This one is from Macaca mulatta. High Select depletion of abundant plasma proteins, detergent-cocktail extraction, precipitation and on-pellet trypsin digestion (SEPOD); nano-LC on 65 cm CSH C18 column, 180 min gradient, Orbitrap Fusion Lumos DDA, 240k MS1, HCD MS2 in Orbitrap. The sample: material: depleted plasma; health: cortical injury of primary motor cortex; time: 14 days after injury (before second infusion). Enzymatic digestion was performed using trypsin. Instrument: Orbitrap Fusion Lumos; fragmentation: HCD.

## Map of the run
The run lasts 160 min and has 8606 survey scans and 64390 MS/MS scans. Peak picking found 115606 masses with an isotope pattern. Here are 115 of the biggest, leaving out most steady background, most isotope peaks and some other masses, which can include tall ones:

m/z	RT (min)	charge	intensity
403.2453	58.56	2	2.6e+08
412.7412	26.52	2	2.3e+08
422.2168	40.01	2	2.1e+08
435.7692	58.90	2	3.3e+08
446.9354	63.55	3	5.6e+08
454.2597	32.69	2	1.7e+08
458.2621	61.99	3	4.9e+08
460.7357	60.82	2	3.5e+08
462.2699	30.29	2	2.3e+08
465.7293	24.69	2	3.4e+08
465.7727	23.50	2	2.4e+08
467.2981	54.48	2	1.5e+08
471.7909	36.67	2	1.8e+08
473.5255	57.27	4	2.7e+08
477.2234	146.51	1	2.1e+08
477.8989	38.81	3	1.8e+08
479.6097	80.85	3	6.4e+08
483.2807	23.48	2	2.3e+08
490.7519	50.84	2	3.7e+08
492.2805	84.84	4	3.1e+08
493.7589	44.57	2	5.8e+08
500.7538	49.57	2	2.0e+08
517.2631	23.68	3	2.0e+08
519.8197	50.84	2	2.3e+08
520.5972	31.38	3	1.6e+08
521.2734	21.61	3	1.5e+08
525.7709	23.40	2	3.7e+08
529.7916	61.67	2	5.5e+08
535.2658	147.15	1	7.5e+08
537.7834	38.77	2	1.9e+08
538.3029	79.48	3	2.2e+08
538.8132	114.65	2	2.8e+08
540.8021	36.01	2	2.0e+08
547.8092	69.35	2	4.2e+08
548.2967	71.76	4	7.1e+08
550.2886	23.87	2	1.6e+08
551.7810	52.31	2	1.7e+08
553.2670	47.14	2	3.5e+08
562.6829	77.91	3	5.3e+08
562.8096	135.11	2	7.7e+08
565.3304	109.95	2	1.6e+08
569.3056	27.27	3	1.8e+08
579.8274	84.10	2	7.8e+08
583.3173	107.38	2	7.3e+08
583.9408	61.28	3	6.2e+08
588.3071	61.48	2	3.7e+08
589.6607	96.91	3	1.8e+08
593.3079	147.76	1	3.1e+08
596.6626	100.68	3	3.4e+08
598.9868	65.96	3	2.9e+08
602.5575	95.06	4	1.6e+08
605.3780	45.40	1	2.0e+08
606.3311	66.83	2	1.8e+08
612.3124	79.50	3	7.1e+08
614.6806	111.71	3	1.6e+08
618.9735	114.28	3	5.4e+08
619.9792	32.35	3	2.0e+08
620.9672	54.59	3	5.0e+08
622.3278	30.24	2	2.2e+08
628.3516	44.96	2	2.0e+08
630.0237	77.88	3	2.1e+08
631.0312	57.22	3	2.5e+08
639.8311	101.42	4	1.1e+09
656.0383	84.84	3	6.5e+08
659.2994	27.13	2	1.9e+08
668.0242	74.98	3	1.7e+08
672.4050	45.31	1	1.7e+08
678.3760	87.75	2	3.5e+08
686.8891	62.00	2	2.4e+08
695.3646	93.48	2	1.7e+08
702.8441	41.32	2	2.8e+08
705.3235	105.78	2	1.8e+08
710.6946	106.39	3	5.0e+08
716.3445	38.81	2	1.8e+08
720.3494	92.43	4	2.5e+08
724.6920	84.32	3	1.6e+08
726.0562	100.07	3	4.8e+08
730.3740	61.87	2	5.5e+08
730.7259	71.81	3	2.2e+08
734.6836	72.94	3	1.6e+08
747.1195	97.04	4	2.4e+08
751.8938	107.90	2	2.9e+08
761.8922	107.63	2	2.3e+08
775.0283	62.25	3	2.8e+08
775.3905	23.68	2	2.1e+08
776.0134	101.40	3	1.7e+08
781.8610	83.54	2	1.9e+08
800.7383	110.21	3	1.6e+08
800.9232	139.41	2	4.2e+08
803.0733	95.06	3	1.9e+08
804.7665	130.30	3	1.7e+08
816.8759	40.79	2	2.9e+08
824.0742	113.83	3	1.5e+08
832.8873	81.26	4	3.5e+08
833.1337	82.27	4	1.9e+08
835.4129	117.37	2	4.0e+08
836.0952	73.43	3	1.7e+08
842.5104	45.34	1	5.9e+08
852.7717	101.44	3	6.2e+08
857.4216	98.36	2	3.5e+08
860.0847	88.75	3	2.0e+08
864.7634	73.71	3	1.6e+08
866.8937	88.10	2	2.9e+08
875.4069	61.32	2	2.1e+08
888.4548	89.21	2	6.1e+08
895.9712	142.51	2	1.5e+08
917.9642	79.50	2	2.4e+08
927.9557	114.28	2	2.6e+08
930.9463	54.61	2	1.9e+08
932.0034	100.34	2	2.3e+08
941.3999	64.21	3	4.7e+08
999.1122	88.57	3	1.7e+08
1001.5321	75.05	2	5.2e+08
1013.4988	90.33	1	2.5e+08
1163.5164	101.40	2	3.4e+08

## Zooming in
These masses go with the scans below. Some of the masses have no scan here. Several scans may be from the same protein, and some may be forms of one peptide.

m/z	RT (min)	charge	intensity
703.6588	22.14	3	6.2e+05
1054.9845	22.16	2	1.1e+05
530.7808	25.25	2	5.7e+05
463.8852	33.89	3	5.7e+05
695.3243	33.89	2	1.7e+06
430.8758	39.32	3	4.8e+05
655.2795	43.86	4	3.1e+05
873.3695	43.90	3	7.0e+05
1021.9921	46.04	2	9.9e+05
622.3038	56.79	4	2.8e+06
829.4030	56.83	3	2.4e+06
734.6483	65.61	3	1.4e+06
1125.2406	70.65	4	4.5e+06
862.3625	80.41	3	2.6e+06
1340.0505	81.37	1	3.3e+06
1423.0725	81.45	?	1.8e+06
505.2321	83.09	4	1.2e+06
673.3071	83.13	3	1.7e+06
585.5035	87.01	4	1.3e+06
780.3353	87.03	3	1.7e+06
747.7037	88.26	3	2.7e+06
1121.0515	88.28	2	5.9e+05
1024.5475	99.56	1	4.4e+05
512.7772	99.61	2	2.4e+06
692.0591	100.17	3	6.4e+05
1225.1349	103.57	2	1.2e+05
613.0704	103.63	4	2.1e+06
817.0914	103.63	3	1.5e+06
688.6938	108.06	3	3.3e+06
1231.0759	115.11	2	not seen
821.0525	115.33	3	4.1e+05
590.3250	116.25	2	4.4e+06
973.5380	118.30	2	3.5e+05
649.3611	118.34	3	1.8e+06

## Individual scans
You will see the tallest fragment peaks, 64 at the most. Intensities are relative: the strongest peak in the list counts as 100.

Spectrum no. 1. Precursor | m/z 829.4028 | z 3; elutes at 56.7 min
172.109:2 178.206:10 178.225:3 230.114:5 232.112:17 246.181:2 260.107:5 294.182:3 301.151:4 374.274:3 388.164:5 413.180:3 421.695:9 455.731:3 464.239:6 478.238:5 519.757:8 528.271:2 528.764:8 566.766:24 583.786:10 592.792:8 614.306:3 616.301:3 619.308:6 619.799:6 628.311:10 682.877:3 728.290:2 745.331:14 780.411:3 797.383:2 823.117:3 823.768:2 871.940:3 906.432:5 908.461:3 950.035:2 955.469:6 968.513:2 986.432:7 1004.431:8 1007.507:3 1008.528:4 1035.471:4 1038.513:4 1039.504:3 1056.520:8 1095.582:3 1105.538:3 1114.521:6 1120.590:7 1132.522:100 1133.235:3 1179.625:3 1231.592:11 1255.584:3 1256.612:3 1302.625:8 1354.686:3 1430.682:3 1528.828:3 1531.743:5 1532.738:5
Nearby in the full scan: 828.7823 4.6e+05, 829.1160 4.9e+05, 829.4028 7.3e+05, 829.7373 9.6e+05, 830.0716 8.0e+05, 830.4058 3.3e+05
Peak assignments: 906.432 -> y6; 1035.471 -> y7; 1132.522 -> y8; 566.766 -> y8^2+; 1231.592 -> y9; 616.301 -> y9^2+; 1302.625 -> y10; 1430.682 -> y11; 1531.743 -> y12; 260.107 -> b2; 388.164 -> b3; 745.331 -> b6; 421.695 -> b7^2+; 955.469 -> b8; 478.238 -> b8^2+; 1056.520 -> b9; 528.764 -> b9^2+; 592.792 -> b10^2+; 628.311 -> b11^2+; 1354.686 -> b12; 1114.521 -> y8-H2O; 1105.538 -> y18-NH3^2+; 413.180 -> b7-NH3^2+; 1038.513 -> b9-H2O; 519.757 -> b9-H2O^2+; 583.786 -> b10-H2O^2+; 619.308 -> b11-H2O^2+; 619.799 -> b11-NH3^2+; 232.112 -> a2; 230.114 -> TQ internal; 301.151 -> TQA internal; 1532.738 -> y12 M+1
First choice: C(cam)VQKDNPLTQAVPEC(cam)QRWEK - near certain

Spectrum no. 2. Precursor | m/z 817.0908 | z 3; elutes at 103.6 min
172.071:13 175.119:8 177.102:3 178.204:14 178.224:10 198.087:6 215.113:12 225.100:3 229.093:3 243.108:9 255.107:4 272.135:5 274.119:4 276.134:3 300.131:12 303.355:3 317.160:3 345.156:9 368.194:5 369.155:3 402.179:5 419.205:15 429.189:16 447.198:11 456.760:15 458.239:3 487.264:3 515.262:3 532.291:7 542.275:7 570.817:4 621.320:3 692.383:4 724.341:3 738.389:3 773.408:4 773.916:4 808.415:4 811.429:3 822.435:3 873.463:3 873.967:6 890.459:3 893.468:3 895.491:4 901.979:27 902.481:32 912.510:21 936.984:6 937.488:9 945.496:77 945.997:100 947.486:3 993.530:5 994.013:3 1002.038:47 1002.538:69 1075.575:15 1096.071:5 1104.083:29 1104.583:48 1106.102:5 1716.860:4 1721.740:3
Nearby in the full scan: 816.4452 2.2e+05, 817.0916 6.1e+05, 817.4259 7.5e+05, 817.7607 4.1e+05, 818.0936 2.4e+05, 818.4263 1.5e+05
Peak assignments: 175.119 -> y1; 912.510 -> y8; 456.760 -> y8^2+; 570.817 -> y10^2+; 773.408 -> y13^2+; 873.463 -> y15^2+; 901.979 -> y16^2+; 945.496 -> y17^2+; 1002.038 -> y18^2+; 1075.575 -> y19^2+; 1104.083 -> y20^2+; 172.071 -> b3; 243.108 -> b4; 300.131 -> b5; 447.198 -> b6; 895.491 -> y8-NH3; 808.415 -> y14-NH3^2+; 893.468 -> y16-NH3^2+; 936.984 -> y17-NH3^2+; 993.530 -> y18-NH3^2+; 225.100 -> b4-H2O; 429.189 -> b6-H2O; 542.275 -> b7-H2O; 215.113 -> a4; 272.135 -> a5; 419.205 -> a6; 276.134 -> AGF internal; 773.916 -> y13^2+ M+1; 873.967 -> y15^2+ M+1; 902.481 -> y16^2+ M+1; 937.488 -> y17-NH3^2+ M+1; 945.997 -> y17^2+ M+1; 1002.538 -> y18^2+ M+1; 1104.583 -> y20^2+ M+1
First choice: GGGAGFISGLSYLELDNPAGNKRR - very likely

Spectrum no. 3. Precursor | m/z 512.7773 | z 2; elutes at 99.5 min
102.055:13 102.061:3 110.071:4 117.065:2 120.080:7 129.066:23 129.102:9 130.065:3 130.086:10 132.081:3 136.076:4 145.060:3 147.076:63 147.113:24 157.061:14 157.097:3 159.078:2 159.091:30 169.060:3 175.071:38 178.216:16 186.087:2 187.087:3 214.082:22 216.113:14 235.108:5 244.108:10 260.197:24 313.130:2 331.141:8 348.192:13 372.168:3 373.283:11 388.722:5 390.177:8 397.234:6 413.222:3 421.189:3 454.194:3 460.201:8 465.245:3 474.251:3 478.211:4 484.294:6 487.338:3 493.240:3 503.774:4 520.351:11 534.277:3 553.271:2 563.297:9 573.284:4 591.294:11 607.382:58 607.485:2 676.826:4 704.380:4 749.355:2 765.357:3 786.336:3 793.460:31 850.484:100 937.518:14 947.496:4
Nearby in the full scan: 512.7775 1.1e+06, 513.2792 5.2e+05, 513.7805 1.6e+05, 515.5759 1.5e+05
Peak assignments: 147.113 -> y1; 260.197 -> y2; 373.283 -> y3; 520.351 -> y4; 607.382 -> y5; 793.460 -> y6; 397.234 -> y6^2+; 850.484 -> y7; 937.518 -> y8; 175.071 -> b2; 765.357 -> b7; 129.102 -> y1-H2O; 130.086 -> y1-NH3; 388.722 -> y6-NH3^2+; 157.061 -> b2-H2O; 214.082 -> b3-H2O; 147.076 -> a2; 503.774 -> precursor-H2O^2+; 117.065 -> SG-CO internal; 145.060 -> SG internal; 216.113 -> GW-CO internal; 235.108 -> SF internal; 244.108 -> GW internal; 313.130 -> SGW-H2O internal; 331.141 -> SGW internal; 348.192 -> SFI internal; 421.189 -> WSF internal; 478.211 -> GWSF internal; 120.080 -> immonium F; 159.091 -> immonium W
First choice: SSGWSFIIK - near certain

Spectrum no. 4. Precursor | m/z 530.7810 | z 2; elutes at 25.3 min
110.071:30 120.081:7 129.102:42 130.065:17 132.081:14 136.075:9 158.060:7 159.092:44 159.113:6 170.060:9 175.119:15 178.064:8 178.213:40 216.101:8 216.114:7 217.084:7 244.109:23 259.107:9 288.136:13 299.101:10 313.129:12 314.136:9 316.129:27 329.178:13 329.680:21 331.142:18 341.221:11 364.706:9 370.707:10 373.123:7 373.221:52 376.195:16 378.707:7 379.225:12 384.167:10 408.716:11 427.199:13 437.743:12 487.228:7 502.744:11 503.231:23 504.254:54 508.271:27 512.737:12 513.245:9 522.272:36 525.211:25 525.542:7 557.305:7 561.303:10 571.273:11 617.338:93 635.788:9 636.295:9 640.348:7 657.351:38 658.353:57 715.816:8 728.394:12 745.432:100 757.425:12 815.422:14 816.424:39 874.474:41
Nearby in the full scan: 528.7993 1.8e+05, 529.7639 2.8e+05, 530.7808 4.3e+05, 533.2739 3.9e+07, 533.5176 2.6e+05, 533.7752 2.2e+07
Peak assignments: 175.119 -> y1; 376.195 -> y3; 504.254 -> y4; 617.338 -> y5; 745.432 -> y6; 373.221 -> y6^2+; 874.474 -> y7; 437.743 -> y7^2+; 316.129 -> b2; 557.305 -> b4; 487.228 -> y4-NH3; 364.706 -> y6-NH3^2+; 427.199 -> b3-NH3; 288.136 -> a2; 522.272 -> precursor-NH3^2+; 159.092 -> immonium W
First choice: WEKLQNSR - near certain

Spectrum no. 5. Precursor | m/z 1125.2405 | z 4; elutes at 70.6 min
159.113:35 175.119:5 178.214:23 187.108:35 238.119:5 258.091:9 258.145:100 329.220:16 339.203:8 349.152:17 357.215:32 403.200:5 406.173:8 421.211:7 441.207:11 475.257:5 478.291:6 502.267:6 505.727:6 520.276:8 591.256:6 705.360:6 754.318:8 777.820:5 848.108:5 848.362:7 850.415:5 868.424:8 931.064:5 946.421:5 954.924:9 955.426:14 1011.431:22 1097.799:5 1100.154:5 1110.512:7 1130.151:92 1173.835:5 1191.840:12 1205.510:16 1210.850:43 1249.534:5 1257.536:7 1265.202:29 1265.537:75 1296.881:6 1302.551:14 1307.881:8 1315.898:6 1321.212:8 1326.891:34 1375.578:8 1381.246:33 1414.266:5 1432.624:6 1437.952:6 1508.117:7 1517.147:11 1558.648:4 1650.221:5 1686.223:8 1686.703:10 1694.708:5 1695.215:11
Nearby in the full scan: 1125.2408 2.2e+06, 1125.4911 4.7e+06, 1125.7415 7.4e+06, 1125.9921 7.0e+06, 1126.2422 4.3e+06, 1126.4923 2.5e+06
Peak assignments: 175.119 -> y1; 478.291 -> y3; 441.207 -> y7^2+; 505.727 -> y8^2+; 777.820 -> y13^2+; 954.924 -> y16^2+; 1257.536 -> y21^2+; 1011.431 -> y26^3+; 1097.799 -> y28^3+; 1694.708 -> y29^2+; 1130.151 -> y29^3+; 1191.840 -> y31^3+; 1210.850 -> y32^3+; 1265.202 -> y33^3+; 1307.881 -> y34^3+; 1326.891 -> y35^3+; 1381.246 -> y36^3+; 1414.266 -> y37^3+; 1437.952 -> y38^3+; 187.108 -> b2; 258.145 -> b3; 357.215 -> b4; 520.276 -> b5; 705.360 -> b7; 868.424 -> b8; 1110.512 -> b11; 946.421 -> y16-NH3^2+; 1508.117 -> y26-NH3^2+; 1686.223 -> y29-NH3^2+; 339.203 -> b4-H2O; 502.267 -> b5-H2O; 850.415 -> b8-H2O; 159.113 -> a2; 329.220 -> a4; 258.091 -> PC(cam) internal; 349.152 -> YGQ internal; 406.173 -> GQYG internal; 955.426 -> y16^2+ M+1; 1265.537 -> y33^3+ M+1; 1695.215 -> y29^2+ M+1
First choice: SVAVYGQYGGQPC(cam)VGNAFETQSC(cam)EPTRGC(cam)PTEEGC(cam)GERFR - very likely

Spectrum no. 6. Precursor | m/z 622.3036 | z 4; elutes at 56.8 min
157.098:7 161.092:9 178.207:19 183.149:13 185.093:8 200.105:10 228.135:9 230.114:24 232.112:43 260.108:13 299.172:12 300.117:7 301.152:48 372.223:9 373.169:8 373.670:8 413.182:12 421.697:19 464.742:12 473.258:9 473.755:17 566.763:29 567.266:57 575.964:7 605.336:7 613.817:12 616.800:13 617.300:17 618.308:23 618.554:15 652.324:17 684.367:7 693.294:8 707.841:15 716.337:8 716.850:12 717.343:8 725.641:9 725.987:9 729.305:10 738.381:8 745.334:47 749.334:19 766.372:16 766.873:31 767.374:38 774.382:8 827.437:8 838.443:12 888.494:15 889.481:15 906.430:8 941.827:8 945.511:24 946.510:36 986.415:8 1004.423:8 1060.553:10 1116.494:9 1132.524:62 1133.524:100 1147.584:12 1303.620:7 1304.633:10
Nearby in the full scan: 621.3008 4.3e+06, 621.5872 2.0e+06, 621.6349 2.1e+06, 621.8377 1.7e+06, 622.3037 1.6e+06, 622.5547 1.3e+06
Same neutral mass as scan 1, at another charge and at about the same time. Shared peaks include that scan's b2, b6, b7^2+, y6, y8 and y8^2+.
Peak assignments: 906.430 -> y6; 1132.524 -> y8; 566.763 -> y8^2+; 766.372 -> y12^2+; 260.108 -> b2; 745.334 -> b6; 373.169 -> b6^2+; 421.697 -> b7^2+; 413.182 -> b7-NH3^2+; 232.112 -> a2; 717.343 -> a6; 299.172 -> QAV internal; 301.152 -> TQA internal
First choice: C(cam)VQKDNPLTQAVPEC(cam)QRWEK - very likely

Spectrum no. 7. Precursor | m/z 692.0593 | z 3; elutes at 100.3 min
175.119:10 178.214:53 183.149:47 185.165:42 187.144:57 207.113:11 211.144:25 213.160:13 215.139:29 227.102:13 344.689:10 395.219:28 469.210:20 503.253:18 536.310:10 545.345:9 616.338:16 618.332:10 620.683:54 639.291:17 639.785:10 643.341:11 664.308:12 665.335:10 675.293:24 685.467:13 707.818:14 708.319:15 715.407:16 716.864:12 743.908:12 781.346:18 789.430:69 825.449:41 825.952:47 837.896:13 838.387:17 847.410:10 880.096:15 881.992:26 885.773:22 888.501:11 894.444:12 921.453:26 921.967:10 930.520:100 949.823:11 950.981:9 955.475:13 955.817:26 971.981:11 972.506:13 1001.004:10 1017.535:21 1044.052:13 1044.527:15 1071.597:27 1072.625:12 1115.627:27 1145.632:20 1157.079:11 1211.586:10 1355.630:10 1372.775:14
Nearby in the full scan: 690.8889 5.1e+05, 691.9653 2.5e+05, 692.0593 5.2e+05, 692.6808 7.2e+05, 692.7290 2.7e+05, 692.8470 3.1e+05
Peak assignments: 789.430 -> y7; 395.219 -> y7^2+; 888.501 -> y8; 1017.535 -> y9; 1145.632 -> y10; 825.449 -> y14^2+; 881.992 -> y15^2+; 930.520 -> y16^2+; 620.683 -> y16^3+; 215.139 -> b2; 187.144 -> a2; 503.253 -> PLYE internal; 616.338 -> PLYEL internal; 825.952 -> y14^2+ M+1
First choice: LTPLYELVKEVPC(cam)ASVKK - very likely

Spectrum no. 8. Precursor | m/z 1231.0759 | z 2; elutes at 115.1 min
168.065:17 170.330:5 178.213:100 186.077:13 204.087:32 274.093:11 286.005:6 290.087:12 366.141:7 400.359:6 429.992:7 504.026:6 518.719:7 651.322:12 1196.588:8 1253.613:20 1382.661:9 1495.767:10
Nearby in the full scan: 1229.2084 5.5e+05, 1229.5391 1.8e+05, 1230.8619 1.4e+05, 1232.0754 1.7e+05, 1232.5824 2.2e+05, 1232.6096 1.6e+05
Peak assignments: 651.322 -> y6; 1196.588 -> y11; 1253.613 -> y12; 1382.661 -> y13; 1495.767 -> y14
First choice: VTVSC(cam)SGGMSLEGPSTFLC(cam)GSSLK - toss-up

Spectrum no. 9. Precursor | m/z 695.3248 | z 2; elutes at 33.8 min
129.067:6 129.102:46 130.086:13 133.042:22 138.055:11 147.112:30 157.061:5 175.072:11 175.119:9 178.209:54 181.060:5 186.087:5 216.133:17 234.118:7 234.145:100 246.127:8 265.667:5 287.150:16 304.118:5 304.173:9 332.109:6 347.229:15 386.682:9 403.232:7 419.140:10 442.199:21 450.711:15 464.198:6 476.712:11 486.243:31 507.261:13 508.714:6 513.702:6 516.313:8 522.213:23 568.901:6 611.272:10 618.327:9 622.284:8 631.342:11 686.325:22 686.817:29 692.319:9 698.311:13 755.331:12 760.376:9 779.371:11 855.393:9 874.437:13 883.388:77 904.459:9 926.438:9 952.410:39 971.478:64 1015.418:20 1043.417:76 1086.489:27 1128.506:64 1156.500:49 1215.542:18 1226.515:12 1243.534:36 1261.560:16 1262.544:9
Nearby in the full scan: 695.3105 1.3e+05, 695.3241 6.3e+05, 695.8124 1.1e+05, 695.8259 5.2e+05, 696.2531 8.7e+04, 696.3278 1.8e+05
Peak assignments: 147.112 -> y1; 234.145 -> y2; 347.229 -> y3; 507.261 -> y4; 779.371 -> y7; 926.438 -> y8; 304.173 -> b2; 611.272 -> b4; 698.311 -> b5; 755.331 -> b6; 883.388 -> b7; 442.199 -> b7^2+; 1043.417 -> b8; 522.213 -> b8^2+; 1156.500 -> b9; 1243.534 -> b10; 129.102 -> y1-H2O; 130.086 -> y1-NH3; 216.133 -> y2-H2O; 287.150 -> b2-NH3; 513.702 -> b8-NH3^2+; 1226.515 -> b10-NH3; 855.393 -> a7; 1015.418 -> a8; 1128.506 -> a9; 1215.542 -> a10; 686.325 -> precursor-H2O^2+; 686.817 -> precursor-NH3^2+; 186.087 -> GQ internal; 133.042 -> immonium C(cam)
First choice: FRC(cam)FSGQC(cam)ISK - near certain

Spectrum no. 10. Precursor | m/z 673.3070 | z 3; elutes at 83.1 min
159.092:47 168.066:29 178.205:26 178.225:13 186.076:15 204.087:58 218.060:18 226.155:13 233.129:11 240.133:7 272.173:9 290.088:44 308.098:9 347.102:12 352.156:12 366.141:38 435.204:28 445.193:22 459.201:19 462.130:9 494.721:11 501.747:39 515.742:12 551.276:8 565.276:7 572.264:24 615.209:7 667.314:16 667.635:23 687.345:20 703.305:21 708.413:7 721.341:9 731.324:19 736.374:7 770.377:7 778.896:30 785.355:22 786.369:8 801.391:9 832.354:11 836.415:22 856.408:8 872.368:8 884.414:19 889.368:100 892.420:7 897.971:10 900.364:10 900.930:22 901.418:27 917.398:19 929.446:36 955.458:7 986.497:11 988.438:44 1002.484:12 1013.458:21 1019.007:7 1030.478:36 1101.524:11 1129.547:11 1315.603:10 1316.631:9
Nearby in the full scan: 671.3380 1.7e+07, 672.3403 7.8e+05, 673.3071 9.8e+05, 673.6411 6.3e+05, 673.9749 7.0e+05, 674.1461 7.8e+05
Peak assignments: 435.204 -> y3; 572.264 -> y4; 703.305 -> y5; 352.156 -> y5^2+; 832.354 -> y6; 889.368 -> y7; 445.193 -> y7^2+; 988.438 -> y8; 494.721 -> y8^2+; 1101.524 -> y9; 778.896 -> y12^2+; 836.415 -> y13^2+; 900.930 -> y14^2+; 929.446 -> y15^2+; 218.060 -> b2; 347.102 -> b3; 462.130 -> b4; 731.324 -> b6; 917.398 -> b7; 459.201 -> b7^2+; 1030.478 -> b8; 515.742 -> b8^2+; 1129.547 -> b9; 565.276 -> b9^2+; 1315.603 -> b11; 872.368 -> b14^2+; 770.377 -> y12-NH3^2+; 892.420 -> y14-NH3^2+; 900.364 -> b7-NH3; 1013.458 -> b8-NH3; 1002.484 -> a8; 667.314 -> precursor-H2O^3+; 667.635 -> precursor-NH3^3+; 159.092 -> immonium W
First choice: C(cam)GEDLRWLVGEMHC(cam)QK - near certain

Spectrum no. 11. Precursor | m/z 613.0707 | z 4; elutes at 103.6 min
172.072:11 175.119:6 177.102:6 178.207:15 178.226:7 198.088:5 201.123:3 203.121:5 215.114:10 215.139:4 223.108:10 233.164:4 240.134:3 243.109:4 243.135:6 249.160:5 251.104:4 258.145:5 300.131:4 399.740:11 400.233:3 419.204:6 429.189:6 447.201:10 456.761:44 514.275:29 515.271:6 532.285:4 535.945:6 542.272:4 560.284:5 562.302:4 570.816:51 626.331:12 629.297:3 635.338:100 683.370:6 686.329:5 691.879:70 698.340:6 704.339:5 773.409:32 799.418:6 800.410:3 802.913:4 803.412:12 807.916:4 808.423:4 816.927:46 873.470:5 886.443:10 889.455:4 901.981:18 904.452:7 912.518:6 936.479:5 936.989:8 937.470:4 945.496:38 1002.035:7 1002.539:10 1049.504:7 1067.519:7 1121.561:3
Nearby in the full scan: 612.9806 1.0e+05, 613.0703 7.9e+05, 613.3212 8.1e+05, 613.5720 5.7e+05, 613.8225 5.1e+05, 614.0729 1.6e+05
The same neutral mass as scan 2, at another charge and at about the same time. Shared peaks include scan 2's y8, y8^2+, y10^2+, y13^2+, y15^2+, y16^2+, y17^2+ and y18^2+.
Peak assignments: 175.119 -> y1; 399.740 -> y7^2+; 912.518 -> y8; 456.761 -> y8^2+; 514.275 -> y9^2+; 570.816 -> y10^2+; 635.338 -> y11^2+; 691.879 -> y12^2+; 773.409 -> y13^2+; 816.927 -> y14^2+; 873.470 -> y15^2+; 901.981 -> y16^2+; 945.496 -> y17^2+; 1002.035 -> y18^2+; 172.072 -> b3; 243.109 -> b4; 300.131 -> b5; 447.201 -> b6; 560.284 -> b7; 704.339 -> b9; 904.452 -> b11; 1067.519 -> b12; 562.302 -> y10-NH3^2+; 626.331 -> y11-H2O^2+; 683.370 -> y12-NH3^2+; 807.916 -> y14-H2O^2+; 808.423 -> y14-NH3^2+; 936.989 -> y17-NH3^2+; 429.189 -> b6-H2O; 542.272 -> b7-H2O; 686.329 -> b9-H2O; 799.418 -> b10-H2O; 886.443 -> b11-H2O; 1049.504 -> b12-H2O; 215.114 -> a4; 419.204 -> a6; 532.285 -> a7; 201.123 -> IS internal; 215.139 -> LE-CO internal; 223.108 -> SY-CO internal; 240.134 -> ISG-H2O internal; 243.135 -> LE internal; 251.104 -> SY internal; 258.145 -> ISG internal; 1002.539 -> y18^2+ M+1
First choice: GGGAGFISGLSYLELDNPAGNKRR - near certain

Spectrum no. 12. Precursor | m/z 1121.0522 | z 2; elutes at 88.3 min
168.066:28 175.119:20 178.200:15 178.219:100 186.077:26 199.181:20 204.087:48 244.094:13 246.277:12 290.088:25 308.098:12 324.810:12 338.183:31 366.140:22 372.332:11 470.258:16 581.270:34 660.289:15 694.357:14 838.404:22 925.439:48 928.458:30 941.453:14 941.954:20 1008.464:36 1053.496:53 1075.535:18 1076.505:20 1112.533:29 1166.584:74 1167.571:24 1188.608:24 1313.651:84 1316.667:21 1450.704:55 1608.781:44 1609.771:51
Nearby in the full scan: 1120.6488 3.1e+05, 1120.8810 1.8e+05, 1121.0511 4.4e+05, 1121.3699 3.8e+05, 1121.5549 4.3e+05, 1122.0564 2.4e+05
Peak assignments: 175.119 -> y1; 338.183 -> y2; 581.270 -> y5; 694.357 -> y6; 838.404 -> y8; 925.439 -> y9; 1053.496 -> y10; 1166.584 -> y11; 1313.651 -> y12; 1450.704 -> y13; 1608.781 -> y15; 470.258 -> b4; 928.458 -> b8; 1075.535 -> b9; 1188.608 -> b10; 1316.667 -> b11; 941.453 -> y17-H2O^2+; 941.954 -> y17-NH3^2+; 199.181 -> a2; 1112.533 -> precursor-NH3^2+; 244.094 -> DQ internal; 1609.771 -> y15 M+1
First choice: LIDQYGTHFLQSGSLGGEYR - near certain

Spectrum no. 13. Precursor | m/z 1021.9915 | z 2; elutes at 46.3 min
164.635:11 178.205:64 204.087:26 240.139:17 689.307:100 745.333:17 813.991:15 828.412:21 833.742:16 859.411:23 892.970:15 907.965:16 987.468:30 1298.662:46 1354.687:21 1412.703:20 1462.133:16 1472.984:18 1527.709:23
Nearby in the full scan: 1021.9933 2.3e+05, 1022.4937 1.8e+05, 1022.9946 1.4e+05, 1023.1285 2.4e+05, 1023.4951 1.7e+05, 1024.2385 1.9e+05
Relative to scan 1, this peptide measures about 443.22 Da lighter. The peaks in common include scan 1's b6 and b12. Shifted by that mass: that scan's y8 to 689.307 (y5 here), y10 to 859.411 (y7 here), y11 to 987.468 (y8 here).
Peak assignments: 689.307 -> y5; 859.411 -> y7; 987.468 -> y8; 1298.662 -> y11; 1412.703 -> y12; 1527.709 -> y13; 828.412 -> y14^2+; 745.333 -> b6; 1354.687 -> b12
First choice: C(cam)VQKDNPLTQAVPEC(cam)QR - very likely

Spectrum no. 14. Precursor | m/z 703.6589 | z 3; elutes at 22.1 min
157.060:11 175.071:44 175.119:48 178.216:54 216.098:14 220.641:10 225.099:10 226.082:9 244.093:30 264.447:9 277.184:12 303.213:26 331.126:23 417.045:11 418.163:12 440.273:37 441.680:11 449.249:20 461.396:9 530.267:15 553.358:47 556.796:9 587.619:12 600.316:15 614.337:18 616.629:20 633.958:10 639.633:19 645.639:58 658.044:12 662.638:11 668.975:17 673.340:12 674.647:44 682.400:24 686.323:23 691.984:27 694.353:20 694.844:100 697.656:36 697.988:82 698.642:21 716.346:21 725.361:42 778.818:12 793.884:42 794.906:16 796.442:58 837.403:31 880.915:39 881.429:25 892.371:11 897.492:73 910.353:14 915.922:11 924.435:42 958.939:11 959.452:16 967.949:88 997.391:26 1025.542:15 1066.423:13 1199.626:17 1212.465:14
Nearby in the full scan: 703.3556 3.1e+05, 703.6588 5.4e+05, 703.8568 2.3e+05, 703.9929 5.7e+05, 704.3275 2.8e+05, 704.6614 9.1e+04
Peak assignments: 175.119 -> y1; 303.213 -> y2; 440.273 -> y3; 220.641 -> y3^2+; 553.358 -> y4; 277.184 -> y4^2+; 682.400 -> y5; 796.442 -> y6; 897.492 -> y7; 449.249 -> y7^2+; 1025.542 -> y8; 556.796 -> y9^2+; 1199.626 -> y10; 600.316 -> y10^2+; 725.361 -> y12^2+; 793.884 -> y13^2+; 837.403 -> y14^2+; 880.915 -> y15^2+; 924.435 -> y16^2+; 616.629 -> y16^3+; 967.949 -> y17^2+; 645.639 -> y17^3+; 674.647 -> y18^3+; 175.071 -> b2; 910.353 -> b9; 997.391 -> b10; 1212.465 -> b12; 778.818 -> b15^2+; 673.340 -> y11-NH3^2+; 716.346 -> y12-H2O^2+; 915.922 -> y16-NH3^2+; 959.452 -> y17-NH3^2+; 157.060 -> b2-H2O; 244.093 -> b3-H2O; 331.126 -> b4-H2O; 418.163 -> b5-H2O; 1066.423 -> b11-H2O; 697.656 -> precursor-H2O^3+; 697.988 -> precursor-NH3^3+; 216.098 -> SQ internal; 225.099 -> SH internal
First choice: SSSSSSHSYSSQTNEIHKR - near certain

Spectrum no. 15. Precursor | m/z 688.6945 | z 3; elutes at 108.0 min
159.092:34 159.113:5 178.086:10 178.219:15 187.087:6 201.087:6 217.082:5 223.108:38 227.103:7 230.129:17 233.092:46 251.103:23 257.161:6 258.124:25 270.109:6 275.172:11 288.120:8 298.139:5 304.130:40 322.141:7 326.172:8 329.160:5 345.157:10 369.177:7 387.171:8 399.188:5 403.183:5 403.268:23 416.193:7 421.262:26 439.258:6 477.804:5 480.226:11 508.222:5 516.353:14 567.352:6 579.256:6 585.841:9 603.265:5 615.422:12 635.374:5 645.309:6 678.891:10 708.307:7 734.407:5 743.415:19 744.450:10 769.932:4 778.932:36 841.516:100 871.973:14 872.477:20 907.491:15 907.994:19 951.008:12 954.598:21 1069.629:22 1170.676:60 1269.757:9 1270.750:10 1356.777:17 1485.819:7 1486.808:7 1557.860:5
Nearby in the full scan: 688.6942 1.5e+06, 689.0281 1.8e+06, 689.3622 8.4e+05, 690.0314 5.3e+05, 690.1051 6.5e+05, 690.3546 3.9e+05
Peak assignments: 275.172 -> y2; 403.268 -> y3; 516.353 -> y4; 615.422 -> y5; 841.516 -> y7; 421.262 -> y7^2+; 954.598 -> y8; 477.804 -> y8^2+; 1069.629 -> y9; 1170.676 -> y10; 585.841 -> y10^2+; 635.374 -> y11^2+; 1356.777 -> y12; 678.891 -> y12^2+; 1485.819 -> y13; 743.415 -> y13^2+; 778.932 -> y14^2+; 871.973 -> y15^2+; 907.491 -> y16^2+; 951.008 -> y17^2+; 251.103 -> b2; 322.141 -> b3; 508.222 -> b4; 579.256 -> b5; 708.307 -> b6; 257.161 -> y2-H2O; 734.407 -> y13-H2O^2+; 769.932 -> y14-H2O^2+; 233.092 -> b2-H2O; 304.130 -> b3-H2O; 223.108 -> a2; 480.226 -> a4; 201.087 -> AE internal; 217.082 -> ES internal; 227.103 -> PE internal; 230.129 -> AW-CO internal; 258.124 -> AW internal; 270.109 -> AES-H2O internal; 288.120 -> AES internal; 326.172 -> DLP internal; 329.160 -> AWA internal; 345.157 -> SAW internal; 387.171 -> WAE internal; 403.183 -> SVTD internal; 416.193 -> SAWA internal; 439.258 -> LPEV internal; 567.352 -> PEVIK internal; 159.092 -> immonium W; 872.477 -> y15^2+ M+1; 907.994 -> y16^2+ M+1
First choice: YSAWAESVTDLPEVIKQK - near certain

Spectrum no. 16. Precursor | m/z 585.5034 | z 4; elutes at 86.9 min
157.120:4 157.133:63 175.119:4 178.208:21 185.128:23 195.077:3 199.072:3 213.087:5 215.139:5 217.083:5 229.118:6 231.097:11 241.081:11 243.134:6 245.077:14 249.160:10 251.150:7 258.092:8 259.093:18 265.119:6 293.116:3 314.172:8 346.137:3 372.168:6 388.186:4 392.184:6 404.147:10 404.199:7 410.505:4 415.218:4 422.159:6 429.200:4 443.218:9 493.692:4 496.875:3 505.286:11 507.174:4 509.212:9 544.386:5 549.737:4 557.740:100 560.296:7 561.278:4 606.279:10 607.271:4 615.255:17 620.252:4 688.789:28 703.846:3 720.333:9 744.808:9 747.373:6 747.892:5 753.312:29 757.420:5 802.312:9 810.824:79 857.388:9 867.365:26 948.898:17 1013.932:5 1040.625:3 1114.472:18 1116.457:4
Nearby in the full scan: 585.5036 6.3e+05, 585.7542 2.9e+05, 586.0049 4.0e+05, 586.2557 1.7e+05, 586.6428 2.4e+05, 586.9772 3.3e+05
Peak assignments: 404.199 -> y3; 560.296 -> y4; 720.333 -> y5; 857.388 -> y6; 429.200 -> y6^2+; 509.212 -> y7^2+; 1114.472 -> y8; 557.740 -> y8^2+; 372.168 -> y8^3+; 615.255 -> y9^2+; 410.505 -> y9^3+; 688.789 -> y10^2+; 753.312 -> y11^2+; 810.824 -> y12^2+; 867.365 -> y13^2+; 948.898 -> y14^2+; 185.128 -> b2; 314.172 -> b3; 443.218 -> b4; 606.279 -> b5; 744.808 -> y11-NH3^2+; 802.312 -> y12-NH3^2+; 157.133 -> a2; 415.218 -> a4; 213.087 -> DP internal; 215.139 -> LE-CO internal; 217.083 -> DE-CO internal; 229.118 -> LD internal; 231.097 -> EE-CO internal; 241.081 -> EE-H2O internal; 243.134 -> LE internal; 245.077 -> DE internal; 258.092 -> PC(cam) internal; 259.093 -> EE internal; 265.119 -> EY-CO internal; 293.116 -> EY internal; 392.184 -> YLD internal; 404.147 -> EEY-H2O internal; 422.159 -> EEY internal; 507.174 -> DEFD internal
First choice: ALEEYLDEFDPC(cam)HC(cam)RPC(cam)K - near certain

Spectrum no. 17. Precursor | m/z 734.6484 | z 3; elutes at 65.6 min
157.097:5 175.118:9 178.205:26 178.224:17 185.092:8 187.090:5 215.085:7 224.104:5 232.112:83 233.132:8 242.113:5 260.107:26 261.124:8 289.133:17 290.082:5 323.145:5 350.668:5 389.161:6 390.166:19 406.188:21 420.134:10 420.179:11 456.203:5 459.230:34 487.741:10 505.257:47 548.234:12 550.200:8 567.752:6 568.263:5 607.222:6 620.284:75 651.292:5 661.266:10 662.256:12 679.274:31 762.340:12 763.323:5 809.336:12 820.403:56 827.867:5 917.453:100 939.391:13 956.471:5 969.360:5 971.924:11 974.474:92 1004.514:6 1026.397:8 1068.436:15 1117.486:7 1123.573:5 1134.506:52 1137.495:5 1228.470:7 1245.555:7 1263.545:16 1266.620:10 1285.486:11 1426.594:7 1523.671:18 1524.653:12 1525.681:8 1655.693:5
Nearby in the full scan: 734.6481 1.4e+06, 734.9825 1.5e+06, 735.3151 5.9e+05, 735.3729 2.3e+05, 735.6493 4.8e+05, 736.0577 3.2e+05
Peak assignments: 175.118 -> y1; 406.188 -> y3; 505.257 -> y4; 620.284 -> y5; 820.403 -> y7; 917.453 -> y8; 459.230 -> y8^2+; 974.474 -> y9; 487.741 -> y9^2+; 1134.506 -> y10; 567.752 -> y10^2+; 1263.545 -> y11; 1523.671 -> y13; 762.340 -> y13^2+; 971.924 -> y16^2+; 260.107 -> b2; 420.134 -> b3; 548.234 -> b4; 679.274 -> b5; 939.391 -> b7; 1068.436 -> b8; 1228.470 -> b9; 1285.486 -> b10; 389.161 -> y3-NH3; 956.471 -> y9-H2O; 1117.486 -> y10-NH3; 661.266 -> b5-H2O; 232.112 -> a2; 157.097 -> PS-CO internal; 185.092 -> PS internal; 224.104 -> GPS-H2O internal; 242.113 -> GPS internal; 261.124 -> PY internal; 289.133 -> C(cam)K internal; 290.082 -> EC(cam) internal; 390.166 -> PYE internal; 550.200 -> PYEC(cam) internal; 607.222 -> PYEC(cam)G internal
First choice: C(cam)VC(cam)KMPYEC(cam)GPSLDVC(cam)AR - near certain

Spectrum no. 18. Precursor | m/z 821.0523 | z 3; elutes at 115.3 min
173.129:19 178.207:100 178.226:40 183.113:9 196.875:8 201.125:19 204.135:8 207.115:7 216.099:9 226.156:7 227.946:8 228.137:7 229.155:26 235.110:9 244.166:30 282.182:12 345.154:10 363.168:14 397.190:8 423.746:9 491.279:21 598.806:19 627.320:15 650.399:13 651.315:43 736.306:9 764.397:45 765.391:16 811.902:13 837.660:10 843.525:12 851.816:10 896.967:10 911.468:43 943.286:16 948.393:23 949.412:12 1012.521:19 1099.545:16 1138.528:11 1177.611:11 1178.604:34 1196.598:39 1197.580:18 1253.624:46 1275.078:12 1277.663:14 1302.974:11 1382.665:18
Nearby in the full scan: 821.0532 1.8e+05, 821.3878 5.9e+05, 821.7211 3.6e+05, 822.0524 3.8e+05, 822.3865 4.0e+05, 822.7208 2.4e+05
Peak assignments: 491.279 -> y5; 651.315 -> y6; 764.397 -> y7; 911.468 -> y8; 1012.521 -> y9; 1099.545 -> y10; 1196.598 -> y11; 598.806 -> y11^2+; 1253.624 -> y12; 627.320 -> y12^2+; 1382.665 -> y13; 201.125 -> b2; 1178.604 -> y11-H2O; 183.113 -> b2-H2O; 282.182 -> b3-H2O; 948.393 -> b10-H2O; 173.129 -> a2
First choice: VTVSC(cam)SGGMSLEGPSTFLC(cam)GSSLK - very likely

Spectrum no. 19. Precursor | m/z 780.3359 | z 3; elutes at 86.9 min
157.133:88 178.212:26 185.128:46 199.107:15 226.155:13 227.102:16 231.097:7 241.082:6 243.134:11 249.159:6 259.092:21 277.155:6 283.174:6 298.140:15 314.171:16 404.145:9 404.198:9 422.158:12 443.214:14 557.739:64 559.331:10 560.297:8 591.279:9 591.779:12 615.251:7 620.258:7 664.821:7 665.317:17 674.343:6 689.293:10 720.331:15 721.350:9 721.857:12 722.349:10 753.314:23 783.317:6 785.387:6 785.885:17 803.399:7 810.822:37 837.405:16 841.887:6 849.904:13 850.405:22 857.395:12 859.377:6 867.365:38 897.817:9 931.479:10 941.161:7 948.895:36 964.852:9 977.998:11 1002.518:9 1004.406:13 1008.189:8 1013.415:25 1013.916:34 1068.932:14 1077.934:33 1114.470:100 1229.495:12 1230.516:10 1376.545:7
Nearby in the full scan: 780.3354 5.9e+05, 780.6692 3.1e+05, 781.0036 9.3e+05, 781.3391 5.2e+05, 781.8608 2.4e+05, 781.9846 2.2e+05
The same neutral mass as scan 16, at another charge and at about the same time. The peaks in common include that scan's y6, y8, y8^2+, y9^2+, y11^2+, y12^2+, y13^2+ and y14^2+.
Peak assignments: 404.198 -> y3; 560.297 -> y4; 720.331 -> y5; 857.395 -> y6; 1114.470 -> y8; 557.739 -> y8^2+; 1229.495 -> y9; 615.251 -> y9^2+; 753.314 -> y11^2+; 810.822 -> y12^2+; 867.365 -> y13^2+; 948.895 -> y14^2+; 1013.415 -> y15^2+; 1077.934 -> y16^2+; 185.128 -> b2; 314.171 -> b3; 443.214 -> b4; 1004.406 -> y15-H2O^2+; 1068.932 -> y16-H2O^2+; 157.133 -> a2; 231.097 -> EE-CO internal; 241.082 -> EE-H2O internal; 243.134 -> LE internal; 249.159 -> YL-CO internal; 259.092 -> EE internal; 277.155 -> YL internal; 404.145 -> EEY-H2O internal; 422.158 -> EEY internal; 1013.916 -> y15^2+ M+1
First choice: ALEEYLDEFDPC(cam)HC(cam)RPC(cam)K - near certain

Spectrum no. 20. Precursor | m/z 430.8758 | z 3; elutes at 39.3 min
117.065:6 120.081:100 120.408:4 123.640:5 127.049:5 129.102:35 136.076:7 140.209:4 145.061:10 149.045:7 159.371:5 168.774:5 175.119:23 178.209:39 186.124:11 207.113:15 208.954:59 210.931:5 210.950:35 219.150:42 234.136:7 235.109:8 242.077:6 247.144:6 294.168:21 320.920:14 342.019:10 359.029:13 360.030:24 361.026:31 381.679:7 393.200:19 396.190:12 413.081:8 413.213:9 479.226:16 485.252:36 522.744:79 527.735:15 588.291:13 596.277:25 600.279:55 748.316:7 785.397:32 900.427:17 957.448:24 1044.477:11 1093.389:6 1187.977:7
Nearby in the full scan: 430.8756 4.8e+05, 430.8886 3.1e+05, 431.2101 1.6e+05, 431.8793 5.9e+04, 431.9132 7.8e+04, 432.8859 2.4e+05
Peak assignments: 175.119 -> y1; 485.252 -> y3; 600.279 -> y4; 785.397 -> y6; 393.200 -> y6^2+; 900.427 -> y7; 957.448 -> y8; 479.226 -> y8^2+; 1044.477 -> y9; 522.744 -> y9^2+; 596.277 -> y10^2+; 247.144 -> b2; 219.150 -> a2; 117.065 -> SG-CO internal; 127.049 -> SG-H2O internal; 145.061 -> SG internal; 186.124 -> GK internal; 207.113 -> FS-CO internal; 235.109 -> FS internal; 120.081 -> immonium F; 136.076 -> immonium Y
First choice: VFSGDGKDFYR - near certain

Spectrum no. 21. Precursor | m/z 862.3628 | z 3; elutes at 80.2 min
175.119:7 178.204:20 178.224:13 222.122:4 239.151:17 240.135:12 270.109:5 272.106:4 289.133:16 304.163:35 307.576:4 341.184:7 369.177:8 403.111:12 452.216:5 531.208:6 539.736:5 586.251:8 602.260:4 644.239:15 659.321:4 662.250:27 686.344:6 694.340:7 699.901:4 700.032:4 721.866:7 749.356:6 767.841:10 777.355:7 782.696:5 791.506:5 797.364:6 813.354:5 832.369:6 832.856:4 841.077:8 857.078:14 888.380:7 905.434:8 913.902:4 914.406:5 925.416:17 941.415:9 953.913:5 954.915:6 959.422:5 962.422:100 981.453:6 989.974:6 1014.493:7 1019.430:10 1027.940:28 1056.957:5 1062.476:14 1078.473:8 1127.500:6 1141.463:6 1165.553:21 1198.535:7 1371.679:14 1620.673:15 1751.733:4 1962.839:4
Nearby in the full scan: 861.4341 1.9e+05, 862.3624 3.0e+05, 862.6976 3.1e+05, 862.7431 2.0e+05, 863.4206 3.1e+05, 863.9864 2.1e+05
Peak assignments: 175.119 -> y1; 304.163 -> y2; 905.434 -> y7; 659.321 -> y11^2+; 767.841 -> y13^2+; 832.369 -> y14^2+; 913.902 -> y15^2+; 962.422 -> y16^2+; 1027.940 -> y17^2+; 403.111 -> b3; 531.208 -> b4; 662.250 -> b5; 1141.463 -> b19^2+; 953.913 -> y16-NH3^2+; 1019.430 -> y17-NH3^2+; 644.239 -> b5-H2O; 289.133 -> C(cam)K internal; 914.406 -> y15^2+ M+1
First choice: C(pyrocam)VC(cam)KMPYEC(cam)GPSLDVC(cam)ARDER - likely

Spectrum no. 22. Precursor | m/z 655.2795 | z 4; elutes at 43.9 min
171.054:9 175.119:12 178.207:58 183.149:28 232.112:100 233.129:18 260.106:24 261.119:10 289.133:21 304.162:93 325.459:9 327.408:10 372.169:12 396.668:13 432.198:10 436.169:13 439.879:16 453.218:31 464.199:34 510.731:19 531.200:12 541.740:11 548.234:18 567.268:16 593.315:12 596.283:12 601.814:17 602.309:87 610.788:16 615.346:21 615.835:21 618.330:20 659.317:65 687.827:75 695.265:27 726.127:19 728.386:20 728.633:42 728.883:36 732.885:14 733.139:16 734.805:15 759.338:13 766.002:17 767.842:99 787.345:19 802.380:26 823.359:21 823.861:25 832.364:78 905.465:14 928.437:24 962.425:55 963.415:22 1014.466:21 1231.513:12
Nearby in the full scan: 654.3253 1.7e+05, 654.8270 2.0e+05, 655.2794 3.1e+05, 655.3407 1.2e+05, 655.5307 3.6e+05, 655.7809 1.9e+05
Relative to scan 17, the neutral mass is about 416.17 Da heavier. Shared peaks include that scan's b2, b4 and y1.
Peak assignments: 175.119 -> y1; 304.162 -> y2; 453.218 -> y7^2+; 510.731 -> y8^2+; 567.268 -> y9^2+; 610.788 -> y10^2+; 659.317 -> y11^2+; 439.879 -> y11^3+; 687.827 -> y12^2+; 767.842 -> y13^2+; 832.364 -> y14^2+; 962.425 -> y16^2+; 260.106 -> b2; 548.234 -> b4; 695.265 -> b5; 396.668 -> b6^2+; 759.338 -> y13-NH3^2+; 823.359 -> y14-H2O^2+; 823.861 -> y14-NH3^2+; 531.200 -> b4-NH3; 232.112 -> a2; 289.133 -> C(cam)K internal; 436.169 -> C(cam)KM(ox) internal
First choice: C(cam)VC(cam)KM(ox)PYEC(cam)GPSLDVC(cam)ARDER - near certain

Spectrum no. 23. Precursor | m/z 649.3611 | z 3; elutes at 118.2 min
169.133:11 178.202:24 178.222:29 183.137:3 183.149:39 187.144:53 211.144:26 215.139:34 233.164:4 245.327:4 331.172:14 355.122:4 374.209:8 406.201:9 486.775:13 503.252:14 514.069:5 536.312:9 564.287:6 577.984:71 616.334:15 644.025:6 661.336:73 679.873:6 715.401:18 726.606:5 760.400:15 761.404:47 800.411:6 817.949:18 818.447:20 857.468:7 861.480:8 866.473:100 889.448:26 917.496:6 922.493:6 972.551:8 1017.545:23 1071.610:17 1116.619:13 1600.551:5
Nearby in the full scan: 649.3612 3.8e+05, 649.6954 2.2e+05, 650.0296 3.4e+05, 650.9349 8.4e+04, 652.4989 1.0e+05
Relative to scan 7, this peptide measures about 128.09 Da lighter. Recurring here: that scan's b2. Moved by the same mass, divided by the ion's charge: scan 7's y7 to 661.336 (y6 here), y7^2+ to 331.172 (y6^2+ here), y8 to 760.400 (y7 here), y9 to 889.448 (y8 here), y10 to 1017.545 (y9 here).
Peak assignments: 564.287 -> y5; 661.336 -> y6; 331.172 -> y6^2+; 760.400 -> y7; 889.448 -> y8; 1017.545 -> y9; 1116.619 -> y10; 679.873 -> y12^2+; 761.404 -> y13^2+; 817.949 -> y14^2+; 866.473 -> y15^2+; 577.984 -> y15^3+; 215.139 -> b2; 857.468 -> y15-H2O^2+; 187.144 -> a2; 183.149 -> PL-CO internal; 211.144 -> PL internal; 374.209 -> PLY internal; 406.201 -> LYE internal; 503.252 -> PLYE internal; 616.334 -> PLYEL internal; 715.401 -> PLYELV internal; 818.447 -> y14^2+ M+1
First choice: LTPLYELVKEVPC(cam)ASVK - near certain

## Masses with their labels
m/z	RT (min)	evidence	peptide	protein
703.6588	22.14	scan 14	SSSSSSHSYSSQTNEIHKR	Complement component C7 (A0A1D5Q0A8)
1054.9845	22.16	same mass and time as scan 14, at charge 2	SSSSSSHSYSSQTNEIHKR	Complement component C7 (A0A1D5Q0A8)
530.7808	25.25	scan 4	WEKLQNSR	Complement component C7 (A0A1D5Q0A8)
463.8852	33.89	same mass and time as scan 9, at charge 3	FRC(cam)FSGQC(cam)ISK	Complement component C7 (A0A1D5Q0A8)
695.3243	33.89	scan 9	FRC(cam)FSGQC(cam)ISK	Complement component C7 (A0A1D5Q0A8)
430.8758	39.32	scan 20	VFSGDGKDFYR	Complement component C7 (A0A1D5Q0A8)
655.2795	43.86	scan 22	C(cam)VC(cam)KM(ox)PYEC(cam)GPSLDVC(cam)ARDER	Complement component C7 (A0A1D5Q0A8)
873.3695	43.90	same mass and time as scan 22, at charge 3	C(cam)VC(cam)KM(ox)PYEC(cam)GPSLDVC(cam)ARDER	Complement component C7 (A0A1D5Q0A8)
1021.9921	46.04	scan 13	C(cam)VQKDNPLTQAVPEC(cam)QR	Complement component C7 (A0A1D5Q0A8)
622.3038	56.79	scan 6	C(cam)VQKDNPLTQAVPEC(cam)QRWEK	Complement component C7 (A0A1D5Q0A8)
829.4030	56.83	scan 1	C(cam)VQKDNPLTQAVPEC(cam)QRWEK	Complement component C7 (A0A1D5Q0A8)
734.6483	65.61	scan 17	C(cam)VC(cam)KMPYEC(cam)GPSLDVC(cam)AR	Complement component C7 (A0A1D5Q0A8)
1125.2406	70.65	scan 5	SVAVYGQYGGQPC(cam)VGNAFETQSC(cam)EPTRGC(cam)PTEEGC(cam)GERFR	Complement component C7 (A0A1D5Q0A8)
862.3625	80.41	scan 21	C(pyrocam)VC(cam)KMPYEC(cam)GPSLDVC(cam)ARDER (uncertain)	Complement component C7 (A0A1D5Q0A8), if the peptide is right
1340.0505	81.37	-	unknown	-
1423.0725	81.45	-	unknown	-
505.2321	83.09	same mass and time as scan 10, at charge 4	C(cam)GEDLRWLVGEMHC(cam)QK	Complement component C7 (A0A1D5Q0A8)
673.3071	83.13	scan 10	C(cam)GEDLRWLVGEMHC(cam)QK	Complement component C7 (A0A1D5Q0A8)
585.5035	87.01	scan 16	ALEEYLDEFDPC(cam)HC(cam)RPC(cam)K	Complement component C7 (A0A1D5Q0A8)
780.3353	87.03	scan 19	ALEEYLDEFDPC(cam)HC(cam)RPC(cam)K	Complement component C7 (A0A1D5Q0A8)
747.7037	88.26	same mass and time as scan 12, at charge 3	LIDQYGTHFLQSGSLGGEYR	Complement component C7 (A0A1D5Q0A8)
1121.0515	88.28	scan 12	LIDQYGTHFLQSGSLGGEYR	Complement component C7 (A0A1D5Q0A8)
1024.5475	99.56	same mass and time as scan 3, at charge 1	SSGWSFIIK	Complement component C7 (A0A1D5Q0A8)
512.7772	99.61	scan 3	SSGWSFIIK	Complement component C7 (A0A1D5Q0A8)
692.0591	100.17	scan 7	LTPLYELVKEVPC(cam)ASVKK	Complement component C7 (A0A1D5Q0A8)
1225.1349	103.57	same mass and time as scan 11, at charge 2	GGGAGFISGLSYLELDNPAGNKRR	Complement component C7 (A0A1D5Q0A8)
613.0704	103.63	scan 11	GGGAGFISGLSYLELDNPAGNKRR	Complement component C7 (A0A1D5Q0A8)
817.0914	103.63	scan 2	GGGAGFISGLSYLELDNPAGNKRR	Complement component C7 (A0A1D5Q0A8)
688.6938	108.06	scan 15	YSAWAESVTDLPEVIKQK	Complement component C7 (A0A1D5Q0A8)
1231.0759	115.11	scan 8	VTVSC(cam)SGGMSLEGPSTFLC(cam)GSSLK (uncertain)	Complement component C7 (A0A1D5Q0A8), if the peptide is right
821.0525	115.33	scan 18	VTVSC(cam)SGGMSLEGPSTFLC(cam)GSSLK	Complement component C7 (A0A1D5Q0A8)
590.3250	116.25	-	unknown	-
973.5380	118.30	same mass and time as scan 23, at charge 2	LTPLYELVKEVPC(cam)ASVK	Complement component C7 (A0A1D5Q0A8)
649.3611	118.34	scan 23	LTPLYELVKEVPC(cam)ASVK	Complement component C7 (A0A1D5Q0A8)

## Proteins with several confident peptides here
- Scans 1, 2, 3, 4, 5, 6, 7, 9, 10, 11, 12, 13, 14, 15, 16, 17, 18, 19, 20, 22 and 23: 18 peptides of Complement component C7 (C7, A0A1D5Q0A8). These scans cover residues 63-111, 180-190, 239-257, 307-326, 351-359, 391-450, 456-473, 625-640, 667-690 and 700-745 of its 855 residues. Scans 8 and 21 may belong here too.